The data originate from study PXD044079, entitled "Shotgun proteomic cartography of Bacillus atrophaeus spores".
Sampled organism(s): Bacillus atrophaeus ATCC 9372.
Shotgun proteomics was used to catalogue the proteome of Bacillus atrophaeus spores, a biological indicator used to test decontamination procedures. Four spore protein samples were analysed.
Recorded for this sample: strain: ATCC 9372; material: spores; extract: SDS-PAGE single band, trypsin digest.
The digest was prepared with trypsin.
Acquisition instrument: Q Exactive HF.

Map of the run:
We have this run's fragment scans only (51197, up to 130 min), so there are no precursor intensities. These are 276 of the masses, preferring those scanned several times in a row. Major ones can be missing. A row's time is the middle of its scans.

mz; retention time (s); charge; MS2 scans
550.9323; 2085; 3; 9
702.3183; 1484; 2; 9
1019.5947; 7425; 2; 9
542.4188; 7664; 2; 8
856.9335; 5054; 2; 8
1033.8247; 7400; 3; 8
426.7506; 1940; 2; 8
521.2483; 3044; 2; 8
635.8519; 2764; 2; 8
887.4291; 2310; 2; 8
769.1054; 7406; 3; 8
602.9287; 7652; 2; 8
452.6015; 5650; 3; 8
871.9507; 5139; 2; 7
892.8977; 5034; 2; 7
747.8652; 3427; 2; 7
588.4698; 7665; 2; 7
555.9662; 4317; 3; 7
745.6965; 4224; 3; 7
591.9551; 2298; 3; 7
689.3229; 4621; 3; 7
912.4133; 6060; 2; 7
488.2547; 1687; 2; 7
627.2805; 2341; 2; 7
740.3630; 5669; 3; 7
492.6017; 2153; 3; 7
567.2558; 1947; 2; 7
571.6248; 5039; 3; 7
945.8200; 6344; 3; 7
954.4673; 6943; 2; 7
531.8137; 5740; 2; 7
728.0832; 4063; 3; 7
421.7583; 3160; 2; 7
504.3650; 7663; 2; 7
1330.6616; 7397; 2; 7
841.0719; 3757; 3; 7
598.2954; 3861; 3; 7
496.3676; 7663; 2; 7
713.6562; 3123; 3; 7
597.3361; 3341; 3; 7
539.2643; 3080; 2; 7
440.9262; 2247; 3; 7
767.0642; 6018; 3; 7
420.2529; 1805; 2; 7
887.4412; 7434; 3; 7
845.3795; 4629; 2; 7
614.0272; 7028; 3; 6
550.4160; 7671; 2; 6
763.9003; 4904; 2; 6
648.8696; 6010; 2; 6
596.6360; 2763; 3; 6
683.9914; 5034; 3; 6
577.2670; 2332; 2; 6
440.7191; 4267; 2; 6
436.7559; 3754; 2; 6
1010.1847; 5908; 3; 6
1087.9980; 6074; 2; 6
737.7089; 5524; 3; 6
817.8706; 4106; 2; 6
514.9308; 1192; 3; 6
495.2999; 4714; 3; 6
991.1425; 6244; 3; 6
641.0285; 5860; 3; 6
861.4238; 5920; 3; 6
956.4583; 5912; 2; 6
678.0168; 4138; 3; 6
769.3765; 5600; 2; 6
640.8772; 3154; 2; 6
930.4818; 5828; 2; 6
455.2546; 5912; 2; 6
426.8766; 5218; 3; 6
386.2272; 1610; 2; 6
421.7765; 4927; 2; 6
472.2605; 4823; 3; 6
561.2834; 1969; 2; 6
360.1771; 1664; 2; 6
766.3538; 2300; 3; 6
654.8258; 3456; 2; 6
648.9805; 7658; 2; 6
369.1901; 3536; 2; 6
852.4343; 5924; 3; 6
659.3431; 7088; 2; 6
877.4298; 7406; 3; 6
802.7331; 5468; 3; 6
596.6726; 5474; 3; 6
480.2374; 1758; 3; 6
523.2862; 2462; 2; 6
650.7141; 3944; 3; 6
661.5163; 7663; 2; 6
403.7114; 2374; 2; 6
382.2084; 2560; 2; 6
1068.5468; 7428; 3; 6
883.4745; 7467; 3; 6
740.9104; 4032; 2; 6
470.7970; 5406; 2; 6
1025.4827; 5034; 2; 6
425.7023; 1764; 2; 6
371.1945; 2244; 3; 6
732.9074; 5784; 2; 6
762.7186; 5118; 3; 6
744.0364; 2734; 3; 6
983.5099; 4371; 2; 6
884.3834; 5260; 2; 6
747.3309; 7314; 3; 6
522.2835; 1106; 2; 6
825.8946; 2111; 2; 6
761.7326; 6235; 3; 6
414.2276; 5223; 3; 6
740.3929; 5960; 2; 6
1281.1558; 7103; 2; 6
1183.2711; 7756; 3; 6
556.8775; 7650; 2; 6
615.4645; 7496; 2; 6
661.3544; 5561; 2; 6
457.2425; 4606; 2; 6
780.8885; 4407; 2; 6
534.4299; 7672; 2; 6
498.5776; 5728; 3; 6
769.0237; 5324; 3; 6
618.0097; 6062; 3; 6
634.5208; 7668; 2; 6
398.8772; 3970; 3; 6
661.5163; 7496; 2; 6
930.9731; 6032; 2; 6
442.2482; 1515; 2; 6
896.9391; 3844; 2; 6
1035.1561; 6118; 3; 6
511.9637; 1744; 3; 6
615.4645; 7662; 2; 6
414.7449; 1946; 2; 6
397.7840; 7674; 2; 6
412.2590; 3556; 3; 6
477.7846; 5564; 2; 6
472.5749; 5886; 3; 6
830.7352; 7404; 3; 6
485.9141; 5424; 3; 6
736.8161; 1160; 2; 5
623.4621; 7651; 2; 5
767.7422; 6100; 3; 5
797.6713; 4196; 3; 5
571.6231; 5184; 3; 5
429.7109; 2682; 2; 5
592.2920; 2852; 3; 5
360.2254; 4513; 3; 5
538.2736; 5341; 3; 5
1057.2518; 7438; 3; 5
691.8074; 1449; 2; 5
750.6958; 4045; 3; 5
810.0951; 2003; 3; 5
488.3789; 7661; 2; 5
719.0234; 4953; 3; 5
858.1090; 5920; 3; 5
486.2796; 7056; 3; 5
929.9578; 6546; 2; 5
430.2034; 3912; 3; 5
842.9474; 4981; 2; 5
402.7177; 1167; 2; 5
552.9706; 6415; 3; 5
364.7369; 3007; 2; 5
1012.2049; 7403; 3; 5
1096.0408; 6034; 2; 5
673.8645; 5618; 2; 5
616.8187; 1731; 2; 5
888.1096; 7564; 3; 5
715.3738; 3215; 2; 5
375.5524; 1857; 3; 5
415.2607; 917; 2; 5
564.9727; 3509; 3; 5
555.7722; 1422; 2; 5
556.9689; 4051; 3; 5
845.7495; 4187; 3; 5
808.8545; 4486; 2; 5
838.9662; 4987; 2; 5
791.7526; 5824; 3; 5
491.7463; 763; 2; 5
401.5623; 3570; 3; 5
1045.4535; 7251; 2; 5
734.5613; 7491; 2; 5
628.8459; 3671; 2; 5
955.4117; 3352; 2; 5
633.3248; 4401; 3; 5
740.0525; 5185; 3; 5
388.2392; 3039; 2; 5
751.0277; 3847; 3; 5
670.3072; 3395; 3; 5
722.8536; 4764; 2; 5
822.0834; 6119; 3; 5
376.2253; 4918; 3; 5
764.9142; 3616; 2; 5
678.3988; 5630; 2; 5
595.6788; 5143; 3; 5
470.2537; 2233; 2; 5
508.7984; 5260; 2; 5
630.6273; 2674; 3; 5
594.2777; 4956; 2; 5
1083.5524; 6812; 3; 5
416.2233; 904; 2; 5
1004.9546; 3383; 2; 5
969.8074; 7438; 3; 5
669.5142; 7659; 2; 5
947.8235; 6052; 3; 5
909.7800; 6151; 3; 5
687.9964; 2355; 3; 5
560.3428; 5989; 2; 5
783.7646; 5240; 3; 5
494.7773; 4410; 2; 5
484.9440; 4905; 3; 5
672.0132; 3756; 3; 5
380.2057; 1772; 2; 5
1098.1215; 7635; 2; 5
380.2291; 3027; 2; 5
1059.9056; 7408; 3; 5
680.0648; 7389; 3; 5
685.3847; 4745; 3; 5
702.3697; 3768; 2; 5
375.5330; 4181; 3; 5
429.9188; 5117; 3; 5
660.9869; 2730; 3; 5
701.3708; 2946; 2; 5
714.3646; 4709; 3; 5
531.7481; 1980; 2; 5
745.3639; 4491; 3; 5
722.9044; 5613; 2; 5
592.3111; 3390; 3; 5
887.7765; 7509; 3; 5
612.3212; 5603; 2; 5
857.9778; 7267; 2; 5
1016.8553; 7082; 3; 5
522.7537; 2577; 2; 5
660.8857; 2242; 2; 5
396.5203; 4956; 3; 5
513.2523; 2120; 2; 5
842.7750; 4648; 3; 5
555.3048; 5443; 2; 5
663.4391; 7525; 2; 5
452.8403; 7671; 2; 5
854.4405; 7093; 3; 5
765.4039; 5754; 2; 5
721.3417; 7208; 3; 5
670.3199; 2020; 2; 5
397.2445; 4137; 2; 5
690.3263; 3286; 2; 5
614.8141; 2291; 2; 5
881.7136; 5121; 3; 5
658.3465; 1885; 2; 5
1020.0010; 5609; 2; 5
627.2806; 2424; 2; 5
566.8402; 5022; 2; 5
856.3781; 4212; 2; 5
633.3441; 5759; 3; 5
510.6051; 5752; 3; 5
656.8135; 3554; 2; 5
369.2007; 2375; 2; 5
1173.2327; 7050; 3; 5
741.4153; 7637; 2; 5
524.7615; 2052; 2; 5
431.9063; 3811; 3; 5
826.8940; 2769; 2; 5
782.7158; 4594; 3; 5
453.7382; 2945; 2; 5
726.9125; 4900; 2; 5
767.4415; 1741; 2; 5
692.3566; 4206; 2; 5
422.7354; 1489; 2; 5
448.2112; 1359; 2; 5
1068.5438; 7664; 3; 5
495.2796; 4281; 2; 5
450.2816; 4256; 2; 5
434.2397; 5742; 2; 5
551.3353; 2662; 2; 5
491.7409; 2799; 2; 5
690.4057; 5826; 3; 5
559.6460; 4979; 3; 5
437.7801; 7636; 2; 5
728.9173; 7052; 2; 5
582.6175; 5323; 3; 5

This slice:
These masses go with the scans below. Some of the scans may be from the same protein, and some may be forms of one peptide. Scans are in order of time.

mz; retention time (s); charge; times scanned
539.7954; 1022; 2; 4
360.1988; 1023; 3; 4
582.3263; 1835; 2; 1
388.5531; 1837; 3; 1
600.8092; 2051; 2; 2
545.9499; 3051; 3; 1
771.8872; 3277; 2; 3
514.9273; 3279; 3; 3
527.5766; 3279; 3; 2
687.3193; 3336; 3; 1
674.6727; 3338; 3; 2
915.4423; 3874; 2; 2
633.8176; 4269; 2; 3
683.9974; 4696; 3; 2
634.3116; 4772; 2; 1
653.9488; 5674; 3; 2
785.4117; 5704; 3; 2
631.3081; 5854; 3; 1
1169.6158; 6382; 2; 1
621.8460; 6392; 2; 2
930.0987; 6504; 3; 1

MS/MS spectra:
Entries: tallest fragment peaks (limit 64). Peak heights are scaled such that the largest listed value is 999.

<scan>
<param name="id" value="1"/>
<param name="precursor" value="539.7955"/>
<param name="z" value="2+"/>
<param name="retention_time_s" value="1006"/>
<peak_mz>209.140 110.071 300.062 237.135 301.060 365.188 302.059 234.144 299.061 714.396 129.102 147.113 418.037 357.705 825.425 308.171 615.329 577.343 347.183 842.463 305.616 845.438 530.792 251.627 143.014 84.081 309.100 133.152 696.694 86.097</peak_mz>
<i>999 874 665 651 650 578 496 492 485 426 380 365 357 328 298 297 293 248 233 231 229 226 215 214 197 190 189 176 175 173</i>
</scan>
Putative IDs:
- HVQHLVMSK (near certain)
Source protein: Spore membrane component (BATR1942_09340, A0ABM5LYI6)
Peak assignments:
| m/z | ion |
|---|---|
| 209.140 | a2 |
| 110.071 | Imm-H |
| 237.135 | b2 |
| 365.188 | b3 |
| 234.144 | y2 |
| 714.396 | b6 |
| 129.102 | y1-H2O |
| 147.113 | y1 |
| 357.705 | b6^2 |
| 825.425 | y7-NH3 |
| 308.171 | b5^2 |
| 615.329 | b5 |
| 577.343 | y5 |
| 347.183 | b3-H2O |
| 842.463 | y7 |
| 845.438 | b7 |
| 530.792 | parent-H2O^2 |
| 251.627 | b4^2 |
| 84.081 | Imm-K-NH3 |
| 86.097 | Imm-L/I |

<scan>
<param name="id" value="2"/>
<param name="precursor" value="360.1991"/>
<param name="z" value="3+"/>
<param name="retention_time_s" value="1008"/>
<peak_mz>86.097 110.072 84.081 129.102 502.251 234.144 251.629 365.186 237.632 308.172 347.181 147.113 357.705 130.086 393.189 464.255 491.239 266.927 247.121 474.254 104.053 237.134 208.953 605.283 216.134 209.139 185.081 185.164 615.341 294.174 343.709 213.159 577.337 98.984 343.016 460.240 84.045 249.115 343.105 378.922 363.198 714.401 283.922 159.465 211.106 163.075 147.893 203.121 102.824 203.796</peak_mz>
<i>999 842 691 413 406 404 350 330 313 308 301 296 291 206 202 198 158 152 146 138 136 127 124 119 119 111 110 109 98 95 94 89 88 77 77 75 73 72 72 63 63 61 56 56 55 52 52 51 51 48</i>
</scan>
Same neutral mass as scan 1, at another charge and at about the same time. The peaks in common include scan 1's b4^2, b5, b5^2, b6, b6^2, y1, y2 and y5.
Putative IDs:
- HVQHLVMSK (near certain)
Source protein: Spore membrane component (BATR1942_09340, A0ABM5LYI6)
Peak assignments:
| m/z | ion |
|---|---|
| 86.097 | Imm-L/I |
| 110.072 | Imm-H |
| 84.081 | Imm-K-NH3 |
| 129.102 | y1-H2O |
| 502.251 | b4 |
| 234.144 | y2 |
| 251.629 | b4^2 |
| 365.186 | y3 |
| 308.172 | b5^2 |
| 347.181 | b3-H2O |
| 147.113 | y1 |
| 357.705 | b6^2 |
| 130.086 | y1-NH3 |
| 464.255 | y4 |
| 474.254 | a4 |
| 104.053 | Imm-M |
| 237.134 | b2 |
| 216.134 | y2-H2O |
| 209.139 | a2 |
| 185.164 | int LV-CO |
| 615.341 | b5 |
| 213.159 | int LV |
| 577.337 | y5 |
| 84.045 | Imm-Q-NH3 |
| 714.401 | b6 |

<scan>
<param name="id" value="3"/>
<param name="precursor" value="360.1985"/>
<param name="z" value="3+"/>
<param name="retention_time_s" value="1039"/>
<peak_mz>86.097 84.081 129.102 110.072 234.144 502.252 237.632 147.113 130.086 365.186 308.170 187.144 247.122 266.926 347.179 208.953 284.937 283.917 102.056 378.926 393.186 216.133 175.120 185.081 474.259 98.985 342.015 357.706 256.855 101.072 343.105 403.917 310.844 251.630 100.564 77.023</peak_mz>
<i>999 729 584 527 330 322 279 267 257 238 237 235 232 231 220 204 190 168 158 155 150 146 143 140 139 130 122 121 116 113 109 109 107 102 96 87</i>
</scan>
The same precursor as scan 2. The peaks in common include scan 2's b4, b4^2, b5^2, b6^2, y1 and y2.
Putative IDs:
- HVQHLVMSK (near certain)
Source protein: Spore membrane component (BATR1942_09340, A0ABM5LYI6)
Peak assignments:
| m/z | ion |
|---|---|
| 86.097 | Imm-L/I |
| 84.081 | Imm-K-NH3 |
| 129.102 | y1-H2O |
| 110.072 | Imm-H |
| 234.144 | y2 |
| 502.252 | b4 |
| 147.113 | y1 |
| 130.086 | y1-NH3 |
| 308.170 | b5^2 |
| 347.179 | b3-H2O |
| 216.133 | y2-H2O |
| 474.259 | a4 |
| 357.706 | b6^2 |
| 101.072 | Imm-Q |
| 251.630 | b4^2 |

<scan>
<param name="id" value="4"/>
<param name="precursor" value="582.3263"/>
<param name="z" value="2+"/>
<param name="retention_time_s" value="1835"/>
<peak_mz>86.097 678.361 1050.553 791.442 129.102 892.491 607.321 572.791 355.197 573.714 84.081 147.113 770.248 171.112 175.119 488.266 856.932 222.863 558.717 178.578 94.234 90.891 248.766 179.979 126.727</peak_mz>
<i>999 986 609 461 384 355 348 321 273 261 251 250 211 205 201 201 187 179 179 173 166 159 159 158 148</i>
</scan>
Putative IDs:
- IGTTLAMNSKK (near certain)
Source protein: Spore membrane component (BATR1942_09340, A0ABM5LYI6)
Peak assignments:
| m/z | ion |
|---|---|
| 86.097 | Imm-L/I |
| 678.361 | y6 |
| 1050.553 | y10 |
| 791.442 | y7 |
| 129.102 | y1-H2O |
| 892.491 | y8 |
| 607.321 | y5 |
| 355.197 | b4-H2O |
| 84.081 | Imm-K-NH3 |
| 147.113 | y1 |
| 171.112 | b2 |
| 488.266 | y9-H2O^2 |

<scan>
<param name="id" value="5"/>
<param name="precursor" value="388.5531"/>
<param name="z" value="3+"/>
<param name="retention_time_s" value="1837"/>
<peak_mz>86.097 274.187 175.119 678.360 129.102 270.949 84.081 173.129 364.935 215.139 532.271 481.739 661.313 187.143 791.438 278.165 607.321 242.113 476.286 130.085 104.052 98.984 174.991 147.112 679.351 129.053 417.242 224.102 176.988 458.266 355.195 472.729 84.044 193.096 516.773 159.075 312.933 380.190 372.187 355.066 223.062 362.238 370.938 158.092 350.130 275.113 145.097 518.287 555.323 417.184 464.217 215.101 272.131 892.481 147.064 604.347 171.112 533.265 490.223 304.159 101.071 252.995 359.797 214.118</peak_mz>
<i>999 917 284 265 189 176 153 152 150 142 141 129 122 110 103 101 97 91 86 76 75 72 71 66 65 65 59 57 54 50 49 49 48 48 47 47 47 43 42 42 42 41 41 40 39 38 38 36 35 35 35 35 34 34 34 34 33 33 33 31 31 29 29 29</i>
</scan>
The same neutral mass as scan 4, in a different charge state and at about the same time. Recurring here: scan 4's b2, y1, y5, y6, y7 and y8.
Putative IDs:
- IGTTLAMNSKK (near certain)
Source protein: Spore membrane component (BATR1942_09340, A0ABM5LYI6)
Peak assignments:
| m/z | ion |
|---|---|
| 86.097 | Imm-L/I |
| 678.360 | y6 |
| 129.102 | y1-H2O |
| 84.081 | Imm-K-NH3 |
| 791.438 | y7 |
| 607.321 | y5 |
| 476.286 | y4 |
| 130.085 | y1-NH3 |
| 104.052 | Imm-M |
| 147.112 | y1 |
| 458.266 | y4-H2O |
| 355.195 | b4-H2O |
| 516.773 | y10-H2O^2 |
| 362.238 | y3 |
| 892.481 | y8 |
| 171.112 | b2 |

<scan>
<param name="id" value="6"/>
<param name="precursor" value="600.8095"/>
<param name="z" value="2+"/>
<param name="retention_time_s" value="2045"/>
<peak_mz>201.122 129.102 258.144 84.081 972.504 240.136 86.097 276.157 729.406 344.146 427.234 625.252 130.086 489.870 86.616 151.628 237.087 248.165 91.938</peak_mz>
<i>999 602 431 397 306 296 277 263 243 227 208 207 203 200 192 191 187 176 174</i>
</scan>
Putative IDs:
- DLDQKPLDEK (very likely)
Source protein: Spore membrane component (BATR1942_09340, A0ABM5LYI6)
Peak assignments:
| m/z | ion |
|---|---|
| 201.122 | a2 |
| 129.102 | y1-H2O |
| 258.144 | y2-H2O |
| 84.081 | Imm-K-NH3 |
| 972.504 | y8 |
| 86.097 | Imm-L/I |
| 276.157 | y2 |
| 729.406 | y6 |
| 344.146 | b3 |
| 130.086 | y1-NH3 |

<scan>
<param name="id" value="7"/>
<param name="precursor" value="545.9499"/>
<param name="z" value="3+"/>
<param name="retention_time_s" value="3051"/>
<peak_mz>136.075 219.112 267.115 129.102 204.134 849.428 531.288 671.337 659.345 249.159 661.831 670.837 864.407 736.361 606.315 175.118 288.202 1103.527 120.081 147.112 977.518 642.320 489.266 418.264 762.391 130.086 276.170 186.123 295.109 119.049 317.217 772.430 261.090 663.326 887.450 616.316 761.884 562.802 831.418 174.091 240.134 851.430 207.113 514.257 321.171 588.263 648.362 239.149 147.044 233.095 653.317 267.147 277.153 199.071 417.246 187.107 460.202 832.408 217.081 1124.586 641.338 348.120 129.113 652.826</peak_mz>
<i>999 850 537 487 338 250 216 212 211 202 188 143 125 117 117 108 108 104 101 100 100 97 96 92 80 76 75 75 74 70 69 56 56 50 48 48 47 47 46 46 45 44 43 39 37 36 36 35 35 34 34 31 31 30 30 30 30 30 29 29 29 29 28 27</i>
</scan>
Putative IDs:
- LYQKSEDIQNELR (near certain)
Source protein: Spore membrane component (BATR1942_09340, A0ABM5LYI6)
Peak assignments:
| m/z | ion |
|---|---|
| 136.075 | Imm-Y |
| 531.288 | y4 |
| 671.337 | y11-H2O^2 |
| 659.345 | y5 |
| 249.159 | a2 |
| 864.407 | b7 |
| 175.118 | y1 |
| 288.202 | y2 |
| 1103.527 | y9 |
| 642.320 | y5-NH3 |
| 772.430 | y6 |
| 887.450 | y7 |
| 616.316 | y10^2 |
| 761.884 | y12^2 |
| 514.257 | y4-NH3 |
| 321.171 | y5-H2O^2 |
| 277.153 | b2 |
| 417.246 | y3 |
| 460.202 | int KSED |
| 641.338 | y5-H2O |
| 129.113 | Imm-R |
Likely interfering peptide: YMESFKSNTETIGK [z=3] - y1 147.112, y2 204.134, b2 295.109, y3 317.217, y4 418.264, y7 762.391, y8 849.428, y9 977.518, y10 1124.586

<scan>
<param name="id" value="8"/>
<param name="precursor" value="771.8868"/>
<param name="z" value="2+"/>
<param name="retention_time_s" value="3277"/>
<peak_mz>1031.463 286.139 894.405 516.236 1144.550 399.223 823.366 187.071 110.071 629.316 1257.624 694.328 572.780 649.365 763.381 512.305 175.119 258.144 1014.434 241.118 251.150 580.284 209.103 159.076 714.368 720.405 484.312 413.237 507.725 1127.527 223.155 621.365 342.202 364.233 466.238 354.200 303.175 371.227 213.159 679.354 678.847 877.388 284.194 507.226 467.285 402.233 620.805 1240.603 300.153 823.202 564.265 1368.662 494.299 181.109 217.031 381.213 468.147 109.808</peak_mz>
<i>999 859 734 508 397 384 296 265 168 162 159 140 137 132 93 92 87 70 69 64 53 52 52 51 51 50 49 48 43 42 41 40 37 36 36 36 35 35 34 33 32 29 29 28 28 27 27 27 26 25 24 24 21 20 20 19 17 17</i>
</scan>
Putative IDs:
- DAVLLHAENNYQR (near certain)
Source protein: Spore membrane component (BATR1942_09340, A0ABM5LYI6)
Peak assignments:
| m/z | ion |
|---|---|
| 1031.463 | y8 |
| 286.139 | b3 |
| 894.405 | y7 |
| 516.236 | y8^2 |
| 1144.550 | y9 |
| 399.223 | b4 |
| 823.366 | y6 |
| 187.071 | b2 |
| 110.071 | Imm-H |
| 629.316 | y10^2 |
| 1257.624 | y10 |
| 694.328 | y5 |
| 572.780 | y9^2 |
| 649.365 | b6 |
| 763.381 | parent-NH3^2 |
| 512.305 | b5 |
| 175.119 | y1 |
| 258.144 | a3 |
| 1014.434 | y8-NH3 |
| 251.150 | int LH |
| 580.284 | y4 |
| 209.103 | int HA |
| 159.076 | a2 |
| 714.368 | y12^2 |
| 720.405 | b7 |
| 484.312 | a5 |
| 507.725 | y8-NH3^2 |
| 1127.527 | y9-NH3 |
| 223.155 | int LH-CO |
| 364.233 | int LLH |
| 466.238 | y3 |
| 303.175 | y2 |
| 371.227 | a4 |
| 213.159 | int VL |
| 679.354 | y11^2+i |
| 678.847 | y11^2 |
| 877.388 | y7-NH3 |
| 284.194 | int AVL |
| 507.226 | y8-H2O^2 |
| 620.805 | b11^2 |
| 1240.603 | b11 |
| 564.265 | y9-NH3^2 |
| 1368.662 | b12 |
| 494.299 | b5-H2O |
| 181.109 | int HA-CO |
| 381.213 | b4-H2O |

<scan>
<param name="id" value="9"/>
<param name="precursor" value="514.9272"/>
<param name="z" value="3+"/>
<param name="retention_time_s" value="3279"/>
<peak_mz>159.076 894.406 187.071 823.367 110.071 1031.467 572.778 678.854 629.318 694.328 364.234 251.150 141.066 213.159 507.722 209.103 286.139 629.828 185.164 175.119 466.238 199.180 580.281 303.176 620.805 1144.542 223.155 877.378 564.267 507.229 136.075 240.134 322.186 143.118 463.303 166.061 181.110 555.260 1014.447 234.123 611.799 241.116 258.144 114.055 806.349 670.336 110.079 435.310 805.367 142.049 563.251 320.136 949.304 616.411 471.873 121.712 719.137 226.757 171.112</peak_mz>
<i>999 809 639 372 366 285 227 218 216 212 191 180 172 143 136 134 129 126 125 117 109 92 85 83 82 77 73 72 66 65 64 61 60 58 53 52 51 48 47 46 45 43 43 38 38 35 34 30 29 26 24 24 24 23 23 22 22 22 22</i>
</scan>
Same neutral mass as scan 8, in a different charge state and at about the same time. Shared peaks include scan 8's y5, y6, y7, y8, y9, y9^2, y10^2 and y11^2.
Putative IDs:
- DAVLLHAENNYQR (near certain)
Source protein: Spore membrane component (BATR1942_09340, A0ABM5LYI6)
Peak assignments:
| m/z | ion |
|---|---|
| 159.076 | a2 |
| 894.406 | y7 |
| 187.071 | b2 |
| 823.367 | y6 |
| 110.071 | Imm-H |
| 1031.467 | y8 |
| 572.778 | y9^2 |
| 678.854 | y11^2 |
| 629.318 | y10^2 |
| 694.328 | y5 |
| 364.234 | int LLH |
| 251.150 | int LH |
| 213.159 | int VL |
| 507.722 | y8-NH3^2 |
| 209.103 | int HA |
| 286.139 | b3 |
| 185.164 | int VL-CO |
| 175.119 | y1 |
| 466.238 | y3 |
| 580.281 | y4 |
| 303.176 | y2 |
| 620.805 | b11^2 |
| 1144.542 | y9 |
| 223.155 | int LH-CO |
| 877.378 | y7-NH3 |
| 564.267 | y9-NH3^2 |
| 507.229 | y8-H2O^2 |
| 136.075 | Imm-Y |
| 322.186 | int LHA |
| 143.118 | int AV-CO |
| 463.303 | int VLLH |
| 181.110 | int HA-CO |
| 1014.447 | y8-NH3 |
| 611.799 | b11-H2O^2 |
| 258.144 | a3 |
| 806.349 | y6-NH3 |
| 670.336 | y11-NH3^2 |
| 805.367 | y6-H2O |
| 563.251 | y4-NH3 |
| 171.112 | int AV |

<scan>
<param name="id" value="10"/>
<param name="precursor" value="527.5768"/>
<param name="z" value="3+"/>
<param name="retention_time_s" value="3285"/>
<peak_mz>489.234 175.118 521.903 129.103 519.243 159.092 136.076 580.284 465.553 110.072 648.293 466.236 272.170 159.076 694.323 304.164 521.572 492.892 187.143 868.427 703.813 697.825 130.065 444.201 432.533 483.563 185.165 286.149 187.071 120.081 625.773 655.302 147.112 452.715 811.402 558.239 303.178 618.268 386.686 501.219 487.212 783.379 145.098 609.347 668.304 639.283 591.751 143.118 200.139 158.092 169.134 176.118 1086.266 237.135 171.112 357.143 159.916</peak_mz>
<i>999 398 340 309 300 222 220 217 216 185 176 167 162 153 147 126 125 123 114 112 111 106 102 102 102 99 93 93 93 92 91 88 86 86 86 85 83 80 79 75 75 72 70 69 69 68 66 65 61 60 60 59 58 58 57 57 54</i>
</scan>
Compared with scan 9, the neutral mass is about 37.95 Da heavier. Recurring here: scan 9's b2, y1, y2, y3, y4 and y5. Moved by the same mass, divided by the ion's charge: that scan's y9^2 to 591.751, y10^2 to 648.293, y11^2 to 697.825.
Putative IDs:
- DAVLLHAENNYQR with a calcium ion in place of two protons (+37.947 Da); the site is not settled (very likely)
Source protein: Spore membrane component (BATR1942_09340, A0ABM5LYI6)
Peak assignments:
| m/z | ion |
|---|---|
| 489.234 | y12^3 |
| 175.118 | y1 |
| 521.903 | parent-NH3^3 |
| 136.076 | Imm-Y |
| 580.284 | y4 |
| 465.553 | y11^3 |
| 110.072 | Imm-H |
| 648.293 | y10^2 |
| 466.236 | y3 |
| 159.076 | a2 |
| 694.323 | y5 |
| 521.572 | parent-H2O^3 |
| 703.813 | b12^2 |
| 697.825 | y11^2 |
| 444.201 | b8^2 |
| 432.533 | y10^3 |
| 286.149 | y2-NH3 |
| 187.071 | b2 |
| 558.239 | b10^2 |
| 303.178 | y2 |
| 501.219 | b9^2 |
| 639.283 | y10-H2O^2 |
| 591.751 | y9^2 |
| 158.092 | y1-NH3 |

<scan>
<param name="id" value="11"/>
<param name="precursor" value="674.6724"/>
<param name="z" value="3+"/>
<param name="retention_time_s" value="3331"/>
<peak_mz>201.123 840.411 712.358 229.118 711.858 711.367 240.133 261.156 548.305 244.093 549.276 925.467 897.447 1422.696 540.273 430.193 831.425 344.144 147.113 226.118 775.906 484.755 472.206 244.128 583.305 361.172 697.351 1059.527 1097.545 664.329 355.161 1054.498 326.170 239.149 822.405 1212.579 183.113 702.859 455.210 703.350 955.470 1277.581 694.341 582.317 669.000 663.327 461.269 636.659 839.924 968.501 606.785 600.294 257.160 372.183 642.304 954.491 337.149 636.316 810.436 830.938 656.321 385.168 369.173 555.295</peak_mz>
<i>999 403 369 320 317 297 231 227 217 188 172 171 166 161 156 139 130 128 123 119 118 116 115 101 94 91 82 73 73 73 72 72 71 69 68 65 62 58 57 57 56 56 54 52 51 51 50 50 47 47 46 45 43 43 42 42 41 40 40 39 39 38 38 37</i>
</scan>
Putative IDs:
- DLDQKPLDEKEYSSLNK (near certain)
Source protein: Spore membrane component (BATR1942_09340, A0ABM5LYI6)
Peak assignments:
| m/z | ion |
|---|---|
| 201.123 | a2 |
| 840.411 | y7 |
| 712.358 | y12^2+i |
| 229.118 | b2 |
| 711.858 | y12^2 |
| 711.367 | y6 |
| 261.156 | y2 |
| 548.305 | y5 |
| 244.093 | int DQ |
| 549.276 | y9^2 |
| 925.467 | b8 |
| 897.447 | y15^2 |
| 1422.696 | y12 |
| 540.273 | y9-H2O^2 |
| 831.425 | y14-NH3^2 |
| 344.144 | b3 |
| 147.113 | y1 |
| 775.906 | y13^2 |
| 484.755 | y8^2 |
| 472.206 | b4 |
| 244.128 | y2-NH3 |
| 583.305 | int PLDEK |
| 697.351 | b6 |
| 1097.545 | y9 |
| 1054.498 | b9 |
| 326.170 | int PLD |
| 822.405 | y7-H2O |
| 1212.579 | y10 |
| 702.859 | y12-H2O^2 |
| 455.210 | int PLDE |
| 703.350 | y12-NH3^2 |
| 694.341 | y6-NH3 |
| 669.000 | parent-NH3^3 |
| 663.327 | y11^2 |
| 461.269 | y4 |
| 839.924 | y14^2 |
| 968.501 | y8 |
| 606.785 | y10^2 |
| 600.294 | b5 |
| 257.160 | int QK |
| 810.436 | b7 |
| 830.938 | y14-H2O^2 |
| 656.321 | b11^2 |

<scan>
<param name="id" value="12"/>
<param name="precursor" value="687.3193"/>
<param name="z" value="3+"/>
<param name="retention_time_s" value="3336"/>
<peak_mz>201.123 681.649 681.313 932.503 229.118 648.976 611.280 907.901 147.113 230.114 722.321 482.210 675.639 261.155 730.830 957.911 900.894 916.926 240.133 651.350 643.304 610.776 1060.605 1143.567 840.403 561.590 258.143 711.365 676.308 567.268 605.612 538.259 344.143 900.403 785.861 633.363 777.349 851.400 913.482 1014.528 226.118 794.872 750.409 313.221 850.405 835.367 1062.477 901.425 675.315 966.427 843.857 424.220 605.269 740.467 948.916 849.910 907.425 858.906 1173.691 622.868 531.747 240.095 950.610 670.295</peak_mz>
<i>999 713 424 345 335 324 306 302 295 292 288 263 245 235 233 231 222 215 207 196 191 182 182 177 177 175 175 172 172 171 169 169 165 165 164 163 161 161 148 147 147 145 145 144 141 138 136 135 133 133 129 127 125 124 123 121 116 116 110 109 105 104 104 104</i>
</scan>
Compared with scan 11, the neutral mass is about 37.94 Da heavier. Shared peaks include that scan's b2, b3, y1, y2, y6 and y7. Shifted by that mass, divided by the ion's charge: that scan's y12^2 to 730.830, y13^2 to 794.872, y14^2 to 858.906.
Putative IDs:
- DLDQKPLDEKEYSSLNK plus a calcium ion in place of two protons (+37.947 Da), site not determined (very likely)
Source protein: Spore membrane component (BATR1942_09340, A0ABM5LYI6)
Peak assignments:
| m/z | ion |
|---|---|
| 201.123 | a2 |
| 681.649 | parent-NH3^3 |
| 681.313 | parent-H2O^3 |
| 229.118 | b2 |
| 648.976 | y16^3 |
| 611.280 | y15^3 |
| 907.901 | y15-NH3^2 |
| 147.113 | y1 |
| 722.321 | y12-NH3^2 |
| 482.210 | b8^2 |
| 261.155 | y2 |
| 730.830 | y12^2 |
| 240.133 | int EK-H2O |
| 610.776 | b10^2 |
| 840.403 | y7 |
| 258.143 | int EK |
| 711.365 | y6 |
| 344.143 | b3 |
| 900.403 | b15^2 |
| 794.872 | y13^2 |
| 850.405 | y14-NH3^2 |
| 843.857 | b14^2 |
| 948.916 | b16-NH3^2 |
| 849.910 | y14-H2O^2 |
| 907.425 | y15-H2O^2 |
| 858.906 | y14^2 |

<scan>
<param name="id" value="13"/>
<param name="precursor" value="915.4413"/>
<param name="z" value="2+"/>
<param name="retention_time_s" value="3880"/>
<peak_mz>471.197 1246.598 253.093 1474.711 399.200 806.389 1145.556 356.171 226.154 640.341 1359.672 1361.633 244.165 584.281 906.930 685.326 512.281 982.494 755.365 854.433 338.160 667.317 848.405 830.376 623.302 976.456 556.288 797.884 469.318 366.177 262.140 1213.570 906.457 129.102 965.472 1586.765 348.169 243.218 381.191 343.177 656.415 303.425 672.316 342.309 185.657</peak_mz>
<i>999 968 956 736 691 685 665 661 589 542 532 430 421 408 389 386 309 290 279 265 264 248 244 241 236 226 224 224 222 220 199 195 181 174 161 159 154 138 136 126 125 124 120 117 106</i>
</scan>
Putative IDs:
- AFHDLTYQVDQLHDK (near certain)
Source protein: Spore membrane component (BATR1942_09340, A0ABM5LYI6)
Peak assignments:
| m/z | ion |
|---|---|
| 471.197 | b4 |
| 1246.598 | y10 |
| 253.093 | int HD |
| 1474.711 | y12 |
| 399.200 | y3 |
| 806.389 | y13^2 |
| 1145.556 | y9 |
| 356.171 | b3 |
| 640.341 | y5 |
| 1359.672 | y11 |
| 584.281 | b5 |
| 906.930 | parent-NH3^2 |
| 685.326 | b6 |
| 512.281 | y4 |
| 982.494 | y8 |
| 755.365 | y6 |
| 854.433 | y7 |
| 338.160 | b3-H2O |
| 667.317 | b6-H2O |
| 830.376 | b7-H2O |
| 976.456 | b8 |
| 556.288 | a5 |
| 797.884 | y13-NH3^2 |
| 366.177 | int HDL |
| 262.140 | y2 |
| 129.102 | y1-H2O |
| 965.472 | y8-NH3 |
| 381.191 | y3-H2O |

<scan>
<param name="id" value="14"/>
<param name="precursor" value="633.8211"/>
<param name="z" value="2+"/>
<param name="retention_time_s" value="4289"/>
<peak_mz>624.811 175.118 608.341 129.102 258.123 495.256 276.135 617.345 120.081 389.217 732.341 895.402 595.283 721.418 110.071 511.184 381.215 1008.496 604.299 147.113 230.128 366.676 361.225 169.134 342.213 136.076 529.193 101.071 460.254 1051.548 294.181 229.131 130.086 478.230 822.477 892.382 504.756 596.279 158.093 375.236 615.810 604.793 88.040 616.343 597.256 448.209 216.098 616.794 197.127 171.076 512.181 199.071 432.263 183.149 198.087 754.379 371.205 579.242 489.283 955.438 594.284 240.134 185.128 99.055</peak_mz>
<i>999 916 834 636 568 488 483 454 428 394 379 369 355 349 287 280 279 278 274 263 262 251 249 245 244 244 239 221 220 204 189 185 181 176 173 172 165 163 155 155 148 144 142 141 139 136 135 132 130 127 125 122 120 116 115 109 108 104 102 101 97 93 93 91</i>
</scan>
Putative IDs:
- QSDNTIINSFK (near certain)
Source protein: Spore membrane component (BATR1942_09340, A0ABM5LYI6)
Peak assignments:
| m/z | ion |
|---|---|
| 624.811 | parent-H2O^2 |
| 608.341 | y5 |
| 129.102 | y1-H2O |
| 495.256 | y4 |
| 120.081 | Imm-F |
| 721.418 | y6 |
| 381.215 | y3 |
| 147.113 | y1 |
| 529.193 | b5-NH3 |
| 101.071 | a1 |
| 460.254 | y8-NH3^2 |
| 1051.548 | y9 |
| 294.181 | y2 |
| 130.086 | y1-NH3 |
| 478.230 | y4-NH3 |
| 822.477 | y7 |
| 88.040 | Imm-D |
| 216.098 | b2 |
| 199.071 | b2-NH3 |
| 198.087 | b2-H2O |
| 754.379 | b7-H2O |
| 955.438 | b9-H2O |
Likely interfering peptide: AWLYHFESGR [z=2] - y1 175.118, b2 258.123, b3 371.205, y5 595.283, y6 732.341, y7 895.402, y8 1008.496

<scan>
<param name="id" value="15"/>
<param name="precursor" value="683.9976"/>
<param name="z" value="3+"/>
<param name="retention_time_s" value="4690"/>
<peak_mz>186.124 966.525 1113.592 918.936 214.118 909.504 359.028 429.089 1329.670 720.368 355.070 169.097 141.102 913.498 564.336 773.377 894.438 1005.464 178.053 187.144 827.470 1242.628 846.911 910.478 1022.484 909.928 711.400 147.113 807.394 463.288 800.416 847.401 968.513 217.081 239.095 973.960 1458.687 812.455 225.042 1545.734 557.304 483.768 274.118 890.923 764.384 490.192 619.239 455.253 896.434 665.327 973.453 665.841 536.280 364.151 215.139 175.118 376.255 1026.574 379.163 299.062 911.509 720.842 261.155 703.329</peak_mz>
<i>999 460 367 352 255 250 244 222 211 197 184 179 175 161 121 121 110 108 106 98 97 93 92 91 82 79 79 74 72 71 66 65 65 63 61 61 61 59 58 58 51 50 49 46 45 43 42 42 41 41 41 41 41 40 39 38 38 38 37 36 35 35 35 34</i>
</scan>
Putative IDs:
- NVGSFSESEFGPTFTSTKK (near certain)
Source protein: Spore membrane component (BATR1942_09340, A0ABM5LYI6)
Peak assignments:
| m/z | ion |
|---|---|
| 186.124 | a2 |
| 966.525 | y9 |
| 1113.592 | y10 |
| 918.936 | y17^2 |
| 214.118 | b2 |
| 909.504 | y8 |
| 1329.670 | y12 |
| 564.336 | y5 |
| 773.377 | y14^2 |
| 1242.628 | y11 |
| 846.911 | y15^2 |
| 909.928 | y17-H2O^2 |
| 711.400 | y6 |
| 147.113 | y1 |
| 463.288 | y4 |
| 217.081 | int SE |
| 812.455 | y7 |
| 1545.734 | y14 |
| 557.304 | y10^2 |
| 483.768 | y9^2 |
| 455.253 | y8^2 |
| 364.151 | int FSE |
| 376.255 | y3 |
| 379.163 | int GSFS |

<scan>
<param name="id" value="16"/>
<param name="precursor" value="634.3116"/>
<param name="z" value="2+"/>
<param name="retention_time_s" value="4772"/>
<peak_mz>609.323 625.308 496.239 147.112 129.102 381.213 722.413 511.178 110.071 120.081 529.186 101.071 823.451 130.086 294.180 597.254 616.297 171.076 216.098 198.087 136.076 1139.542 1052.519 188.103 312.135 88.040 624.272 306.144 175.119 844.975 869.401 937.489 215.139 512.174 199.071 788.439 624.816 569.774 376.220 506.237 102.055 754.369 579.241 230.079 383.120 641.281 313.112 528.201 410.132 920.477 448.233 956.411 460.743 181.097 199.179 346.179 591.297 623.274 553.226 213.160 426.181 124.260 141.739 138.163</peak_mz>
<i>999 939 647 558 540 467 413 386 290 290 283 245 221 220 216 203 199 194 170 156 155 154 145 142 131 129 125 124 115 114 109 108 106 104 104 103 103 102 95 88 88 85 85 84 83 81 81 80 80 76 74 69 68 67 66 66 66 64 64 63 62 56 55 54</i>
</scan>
Against scan 14, this peptide measures about 0.98 Da heavier. Shared peaks include that scan's b2, y1, y2 and y3. Moved by the same mass: that scan's y4 to 496.239, y5 to 609.323, y6 to 722.413, y7 to 823.451, y9 to 1052.519.
Putative IDs:
- QSDNTIIN[Deamidated]SFK (near certain)
Source protein: Spore membrane component (BATR1942_09340, A0ABM5LYI6)
Peak assignments:
| m/z | ion |
|---|---|
| 609.323 | y5 |
| 625.308 | parent-H2O^2 |
| 496.239 | y4 |
| 147.112 | y1 |
| 129.102 | y1-H2O |
| 381.213 | y3 |
| 722.413 | y6 |
| 120.081 | Imm-F |
| 529.186 | b5-NH3 |
| 101.071 | a1 |
| 823.451 | y7 |
| 130.086 | y1-NH3 |
| 294.180 | y2 |
| 216.098 | b2 |
| 198.087 | b2-H2O |
| 1139.542 | y10 |
| 1052.519 | y9 |
| 188.103 | a2 |
| 88.040 | Imm-D |
| 869.401 | b8-H2O |
| 937.489 | y8 |
| 215.139 | int TI |
| 199.071 | b2-NH3 |
| 754.369 | b7-H2O |
| 641.281 | b6-H2O |
| 313.112 | b3-H2O |
| 528.201 | b5-H2O |
| 920.477 | y8-NH3 |
| 460.743 | y8-NH3^2 |

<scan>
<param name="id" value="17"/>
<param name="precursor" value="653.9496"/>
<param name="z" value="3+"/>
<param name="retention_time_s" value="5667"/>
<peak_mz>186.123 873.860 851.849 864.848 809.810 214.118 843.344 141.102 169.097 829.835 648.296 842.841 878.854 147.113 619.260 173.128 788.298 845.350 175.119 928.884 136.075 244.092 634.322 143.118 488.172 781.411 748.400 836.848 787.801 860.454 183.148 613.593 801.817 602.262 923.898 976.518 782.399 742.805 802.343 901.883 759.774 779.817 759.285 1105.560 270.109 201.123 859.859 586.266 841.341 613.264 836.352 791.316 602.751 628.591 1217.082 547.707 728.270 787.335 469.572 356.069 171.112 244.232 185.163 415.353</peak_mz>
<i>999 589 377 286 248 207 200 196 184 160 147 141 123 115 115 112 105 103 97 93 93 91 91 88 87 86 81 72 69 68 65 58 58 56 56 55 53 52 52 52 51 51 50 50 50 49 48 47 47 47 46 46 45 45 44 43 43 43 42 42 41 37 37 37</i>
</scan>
Putative IDs: unidentified

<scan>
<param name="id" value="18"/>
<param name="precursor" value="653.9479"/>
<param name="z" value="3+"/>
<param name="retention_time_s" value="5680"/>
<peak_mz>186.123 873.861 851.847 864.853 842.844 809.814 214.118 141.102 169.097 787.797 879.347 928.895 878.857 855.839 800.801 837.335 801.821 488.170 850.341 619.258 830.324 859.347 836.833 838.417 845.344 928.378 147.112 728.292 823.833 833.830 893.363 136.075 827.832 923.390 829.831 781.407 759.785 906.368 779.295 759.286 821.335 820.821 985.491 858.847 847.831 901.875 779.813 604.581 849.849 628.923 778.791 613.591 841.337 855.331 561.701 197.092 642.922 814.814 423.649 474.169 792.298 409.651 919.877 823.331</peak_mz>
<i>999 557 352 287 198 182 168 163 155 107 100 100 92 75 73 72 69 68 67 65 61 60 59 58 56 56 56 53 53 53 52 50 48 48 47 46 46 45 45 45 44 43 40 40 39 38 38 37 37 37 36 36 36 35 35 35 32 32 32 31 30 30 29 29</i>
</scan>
Against scan 15, the neutral mass is about 90.15 Da lighter. Shared peaks include scan 15's b2 and y1. Shifted by that mass, divided by the ion's charge: scan 15's y14^2 to 728.292 (y13^2 here), y15^2 to 801.821 (y14^2 here), y17^2 to 873.861 (y16^2 here).
Putative IDs:
- NVGSFSESEFGPTFTSTK with a calcium ion in place of two protons (+37.947 Da) (unlocalised) (very likely)
Source protein: Spore membrane component (BATR1942_09340, A0ABM5LYI6)
Peak assignments:
| m/z | ion |
|---|---|
| 186.123 | a2 |
| 873.861 | y16^2 |
| 864.853 | y16-H2O^2 |
| 214.118 | b2 |
| 837.335 | y15-NH3^2+i |
| 801.821 | y14^2 |
| 836.833 | y15-NH3^2 |
| 838.417 | y8 |
| 845.344 | y15^2 |
| 147.112 | y1 |
| 728.292 | y13^2 |
| 923.390 | y17^2 |
| 781.407 | y7 |
| 985.491 | y9 |
| 197.092 | b2-NH3 |

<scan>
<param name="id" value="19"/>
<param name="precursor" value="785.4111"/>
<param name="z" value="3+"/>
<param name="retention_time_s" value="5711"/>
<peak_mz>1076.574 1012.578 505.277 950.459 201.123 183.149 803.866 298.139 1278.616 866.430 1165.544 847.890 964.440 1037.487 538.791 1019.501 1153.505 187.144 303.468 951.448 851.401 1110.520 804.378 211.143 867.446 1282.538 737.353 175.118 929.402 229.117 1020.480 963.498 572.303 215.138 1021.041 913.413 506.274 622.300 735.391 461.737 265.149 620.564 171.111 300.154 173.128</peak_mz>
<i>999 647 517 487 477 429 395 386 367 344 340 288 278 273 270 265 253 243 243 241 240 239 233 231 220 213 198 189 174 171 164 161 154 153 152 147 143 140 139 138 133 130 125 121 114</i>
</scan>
Putative IDs:
- ITAEAHNNVSQLPLTLM[Oxidation]PFNK (very likely)
Source protein: Spore membrane component (BATR1942_09340, A0ABM5LYI6)
Peak assignments:
| m/z | ion |
|---|---|
| 1076.574 | y9 |
| 1012.578 | y9-CH4SO |
| 505.277 | y4 |
| 950.459 | b9 |
| 1278.616 | b12 |
| 866.430 | y7 |
| 1165.544 | b11 |
| 1037.487 | b10 |
| 538.791 | y9^2 |
| 1019.501 | b10-H2O |
| 187.144 | a2 |
| 851.401 | b8 |
| 737.353 | b7 |
| 1020.480 | b10-NH3 |
| 572.303 | int PLTLM[Oxidation] |
| 215.138 | b2 |

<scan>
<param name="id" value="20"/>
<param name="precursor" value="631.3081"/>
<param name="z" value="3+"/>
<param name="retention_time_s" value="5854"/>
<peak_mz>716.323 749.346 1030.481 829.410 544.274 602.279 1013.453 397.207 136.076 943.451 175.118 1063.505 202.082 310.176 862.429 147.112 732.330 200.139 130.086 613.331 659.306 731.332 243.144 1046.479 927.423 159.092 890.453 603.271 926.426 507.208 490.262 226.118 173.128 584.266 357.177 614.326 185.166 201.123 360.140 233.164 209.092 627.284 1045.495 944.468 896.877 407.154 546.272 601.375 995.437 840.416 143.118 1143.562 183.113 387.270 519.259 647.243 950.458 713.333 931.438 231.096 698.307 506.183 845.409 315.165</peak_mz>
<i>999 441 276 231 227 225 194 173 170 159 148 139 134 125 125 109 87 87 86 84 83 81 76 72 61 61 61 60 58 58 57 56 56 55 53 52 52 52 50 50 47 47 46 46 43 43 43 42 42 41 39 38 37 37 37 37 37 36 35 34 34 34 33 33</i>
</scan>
Putative IDs:
- NKTEEFLSNIGDFSYK (near certain)
Source protein: Spore membrane component (BATR1942_09340, A0ABM5LYI6)
Peak assignments:
| m/z | ion |
|---|---|
| 716.323 | y6 |
| 749.346 | b6 |
| 1030.481 | y9 |
| 829.410 | y7 |
| 544.274 | y4 |
| 602.279 | b5 |
| 1013.453 | y9-NH3 |
| 397.207 | y3 |
| 136.076 | Imm-Y |
| 943.451 | y8 |
| 1063.505 | b9 |
| 202.082 | int SN |
| 310.176 | y2 |
| 862.429 | b7 |
| 147.112 | y1 |
| 130.086 | y1-NH3 |
| 659.306 | y5 |
| 731.332 | b6-H2O |
| 243.144 | b2 |
| 1046.479 | b9-NH3 |
| 927.423 | y8-NH3+i |
| 926.426 | y8-NH3 |
| 507.208 | int TEEF |
| 226.118 | b2-NH3 |
| 173.128 | int LS-CO |
| 584.266 | b5-H2O |
| 201.123 | int LS |
| 360.140 | int TEE |
| 1045.495 | b9-H2O |
| 407.154 | int GDFS |
| 1143.562 | y10 |
| 183.113 | int LS-H2O |
| 231.096 | int TE |
| 698.307 | y6-H2O |
| 845.409 | b7-NH3 |
| 315.165 | int LSN |

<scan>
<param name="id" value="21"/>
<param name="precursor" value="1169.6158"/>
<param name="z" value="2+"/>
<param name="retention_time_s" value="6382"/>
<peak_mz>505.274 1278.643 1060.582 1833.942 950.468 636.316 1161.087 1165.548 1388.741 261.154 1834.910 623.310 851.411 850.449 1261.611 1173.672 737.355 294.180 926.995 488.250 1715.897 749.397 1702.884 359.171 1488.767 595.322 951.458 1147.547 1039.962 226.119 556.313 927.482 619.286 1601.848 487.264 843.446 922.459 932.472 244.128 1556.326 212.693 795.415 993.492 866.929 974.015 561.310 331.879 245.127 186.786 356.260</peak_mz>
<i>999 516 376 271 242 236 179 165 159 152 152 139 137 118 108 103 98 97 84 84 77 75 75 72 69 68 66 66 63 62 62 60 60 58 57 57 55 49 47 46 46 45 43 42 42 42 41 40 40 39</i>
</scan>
Against scan 19, the neutral mass is about 15.99 Da lighter. Recurring here: scan 19's b7, b8, b9, b11, b12 and y4. Shifted by that mass: that scan's y7 to 850.449, y9 to 1060.582.
Putative IDs:
- ITAEAHNNVSQLPLTLMPFNK (near certain)
Source protein: Spore membrane component (BATR1942_09340, A0ABM5LYI6)
Peak assignments:
| m/z | ion |
|---|---|
| 505.274 | y4 |
| 1278.643 | b12 |
| 1060.582 | y9 |
| 1833.942 | b17 |
| 950.468 | b9 |
| 636.316 | y5 |
| 1161.087 | parent-NH3^2 |
| 1165.548 | b11 |
| 1388.741 | y12 |
| 261.154 | y2 |
| 623.310 | b6 |
| 851.411 | b8 |
| 850.449 | y7 |
| 1261.611 | b12-NH3 |
| 1173.672 | y10 |
| 737.355 | b7 |
| 926.995 | y16^2 |
| 488.250 | y4-NH3 |
| 1715.897 | y15 |
| 749.397 | y6 |
| 1702.884 | b16 |
| 359.171 | int PFN |
| 1488.767 | b14 |
| 1147.547 | b11-H2O |
| 556.313 | int PLTLM |
| 619.286 | y5-NH3 |
| 1601.848 | y14 |
| 487.264 | y4-H2O |
| 843.446 | b16-NH3^2 |
| 932.472 | b9-H2O |
| 244.128 | y2-NH3 |
| 795.415 | b15^2 |
| 245.127 | int PF |

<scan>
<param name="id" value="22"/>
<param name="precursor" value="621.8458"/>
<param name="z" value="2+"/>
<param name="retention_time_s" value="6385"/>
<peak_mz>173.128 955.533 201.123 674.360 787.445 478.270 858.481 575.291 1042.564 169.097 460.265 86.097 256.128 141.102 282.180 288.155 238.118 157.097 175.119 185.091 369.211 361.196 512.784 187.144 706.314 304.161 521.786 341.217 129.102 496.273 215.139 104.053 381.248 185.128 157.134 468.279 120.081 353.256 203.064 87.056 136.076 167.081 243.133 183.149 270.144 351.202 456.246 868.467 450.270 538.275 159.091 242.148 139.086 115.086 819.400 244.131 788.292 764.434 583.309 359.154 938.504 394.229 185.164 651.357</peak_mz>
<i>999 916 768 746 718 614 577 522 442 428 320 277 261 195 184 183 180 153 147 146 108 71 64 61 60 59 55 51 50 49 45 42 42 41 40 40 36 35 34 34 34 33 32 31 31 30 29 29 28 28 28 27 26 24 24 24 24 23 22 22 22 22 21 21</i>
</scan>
Putative IDs:
- SLSPALVDVWR (near certain)
Source protein: Spore membrane component (BATR1942_09340, A0ABM5LYI6)
Peak assignments:
| m/z | ion |
|---|---|
| 173.128 | a2 |
| 955.533 | y8 |
| 201.123 | b2 |
| 674.360 | y5 |
| 787.445 | y6 |
| 478.270 | y8^2 |
| 858.481 | y7 |
| 575.291 | y4 |
| 1042.564 | y9 |
| 169.097 | int PA |
| 460.265 | y3 |
| 86.097 | Imm-L/I |
| 256.128 | int SPA |
| 141.102 | int PA-CO |
| 282.180 | int PAL |
| 288.155 | b3 |
| 238.118 | int SPA-H2O |
| 157.097 | int SP-CO |
| 175.119 | y1 |
| 185.091 | int SP |
| 369.211 | int LSPA |
| 361.196 | y2 |
| 512.784 | y9-H2O^2 |
| 521.786 | y9^2 |
| 496.273 | int PALVD |
| 381.248 | int PALV |
| 185.128 | int AL |
| 157.134 | int AL-CO |
| 167.081 | int SP-H2O |
| 270.144 | b3-H2O |
| 456.246 | b5 |
| 159.091 | Imm-W |
| 938.504 | y8-NH3 |
| 394.229 | y6^2 |

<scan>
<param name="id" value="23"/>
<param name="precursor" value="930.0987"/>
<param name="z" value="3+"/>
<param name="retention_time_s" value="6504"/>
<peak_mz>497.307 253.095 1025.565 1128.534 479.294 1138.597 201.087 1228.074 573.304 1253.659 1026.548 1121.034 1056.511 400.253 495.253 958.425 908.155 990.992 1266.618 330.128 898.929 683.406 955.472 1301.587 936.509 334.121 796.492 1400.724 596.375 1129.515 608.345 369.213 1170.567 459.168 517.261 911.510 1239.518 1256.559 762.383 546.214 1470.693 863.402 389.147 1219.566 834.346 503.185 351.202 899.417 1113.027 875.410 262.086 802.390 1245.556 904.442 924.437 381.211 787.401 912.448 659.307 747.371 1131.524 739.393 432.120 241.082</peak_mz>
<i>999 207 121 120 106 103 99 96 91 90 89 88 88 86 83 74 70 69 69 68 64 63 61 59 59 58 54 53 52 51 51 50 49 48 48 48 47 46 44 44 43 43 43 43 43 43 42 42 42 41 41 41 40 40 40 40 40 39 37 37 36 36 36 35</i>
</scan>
Putative IDs:
- WM[Oxidation]DVEMALASDEKQSDNTIINSFK (near certain)
Source protein: Spore membrane component (BATR1942_09340, A0ABM5LYI6)
Peak assignments:
| m/z | ion |
|---|---|
| 1228.074 | y22^2 |
| 1121.034 | y20^2 |
| 1056.511 | y19^2 |
| 495.253 | y4 |
| 990.992 | y18^2 |
| 1266.618 | y11 |
| 898.929 | y16^2 |
| 955.472 | y17^2 |
| 1301.587 | y23^2 |
| 936.509 | y8 |
| 334.121 | b2 |
| 1170.567 | y21^2 |
| 517.261 | y9-H2O^2 |
| 762.383 | y13^2 |
| 1219.566 | y22-NH3^2 |
| 381.211 | y3 |
Likely interfering peptide: AEEEFDLNDLSVPPGVK [z=2] - b2 201.087, b3 330.128, y4 400.253, b4 459.168, y5 497.307, y6 596.375, y7 683.406, y8 796.492, b7 834.346, y9 911.510, y12 1253.659

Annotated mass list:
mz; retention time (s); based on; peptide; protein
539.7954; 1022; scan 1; HVQHLVMSK; Spore membrane component (A0ABM5LYI6)
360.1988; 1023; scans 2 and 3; HVQHLVMSK; Spore membrane component (A0ABM5LYI6)
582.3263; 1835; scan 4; IGTTLAMNSKK; Spore membrane component (A0ABM5LYI6)
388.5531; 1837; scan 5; IGTTLAMNSKK; Spore membrane component (A0ABM5LYI6)
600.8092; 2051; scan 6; DLDQKPLDEK; Spore membrane component (A0ABM5LYI6)
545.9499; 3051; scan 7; LYQKSEDIQNELR; Spore membrane component (A0ABM5LYI6)
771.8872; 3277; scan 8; DAVLLHAENNYQR; Spore membrane component (A0ABM5LYI6)
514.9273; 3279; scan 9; DAVLLHAENNYQR; Spore membrane component (A0ABM5LYI6)
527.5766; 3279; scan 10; DAVLLHAENNYQR with a calcium ion in place of two protons (+37.947 Da); the site is not settled; Spore membrane component (A0ABM5LYI6)
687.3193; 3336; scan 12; DLDQKPLDEKEYSSLNK and a calcium ion in place of two protons (+37.947 Da), position not fixed by the fragments; Spore membrane component (A0ABM5LYI6)
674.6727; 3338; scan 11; DLDQKPLDEKEYSSLNK; Spore membrane component (A0ABM5LYI6)
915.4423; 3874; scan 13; AFHDLTYQVDQLHDK; Spore membrane component (A0ABM5LYI6)
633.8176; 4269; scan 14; QSDNTIINSFK; Spore membrane component (A0ABM5LYI6)
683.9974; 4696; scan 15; NVGSFSESEFGPTFTSTKK; Spore membrane component (A0ABM5LYI6)
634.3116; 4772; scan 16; QSDNTIIN[Deamidated]SFK; Spore membrane component (A0ABM5LYI6)
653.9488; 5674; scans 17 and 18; NVGSFSESEFGPTFTSTK, carrying a calcium ion in place of two protons (+37.947 Da) at an undetermined site; Spore membrane component (A0ABM5LYI6)
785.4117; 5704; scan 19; ITAEAHNNVSQLPLTLM[Oxidation]PFNK; Spore membrane component (A0ABM5LYI6)
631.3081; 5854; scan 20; NKTEEFLSNIGDFSYK; Spore membrane component (A0ABM5LYI6)
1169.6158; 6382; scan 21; ITAEAHNNVSQLPLTLMPFNK; Spore membrane component (A0ABM5LYI6)
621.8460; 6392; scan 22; SLSPALVDVWR; Spore membrane component (A0ABM5LYI6)
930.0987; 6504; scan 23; WM[Oxidation]DVEMALASDEKQSDNTIINSFK; Spore membrane component (A0ABM5LYI6)

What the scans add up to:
- Scans 1, 2, 3, 4, 5, 6, 7, 8, 9, 10, 11, 12, 13, 14, 15, 16, 18, 19, 20, 21, 22 and 23: 14 peptides of Spore membrane component (BATR1942_09340, A0ABM5LYI6). These scans cover residues 29-113, 118-156, 160-183 and 188-206 of its 449 residues.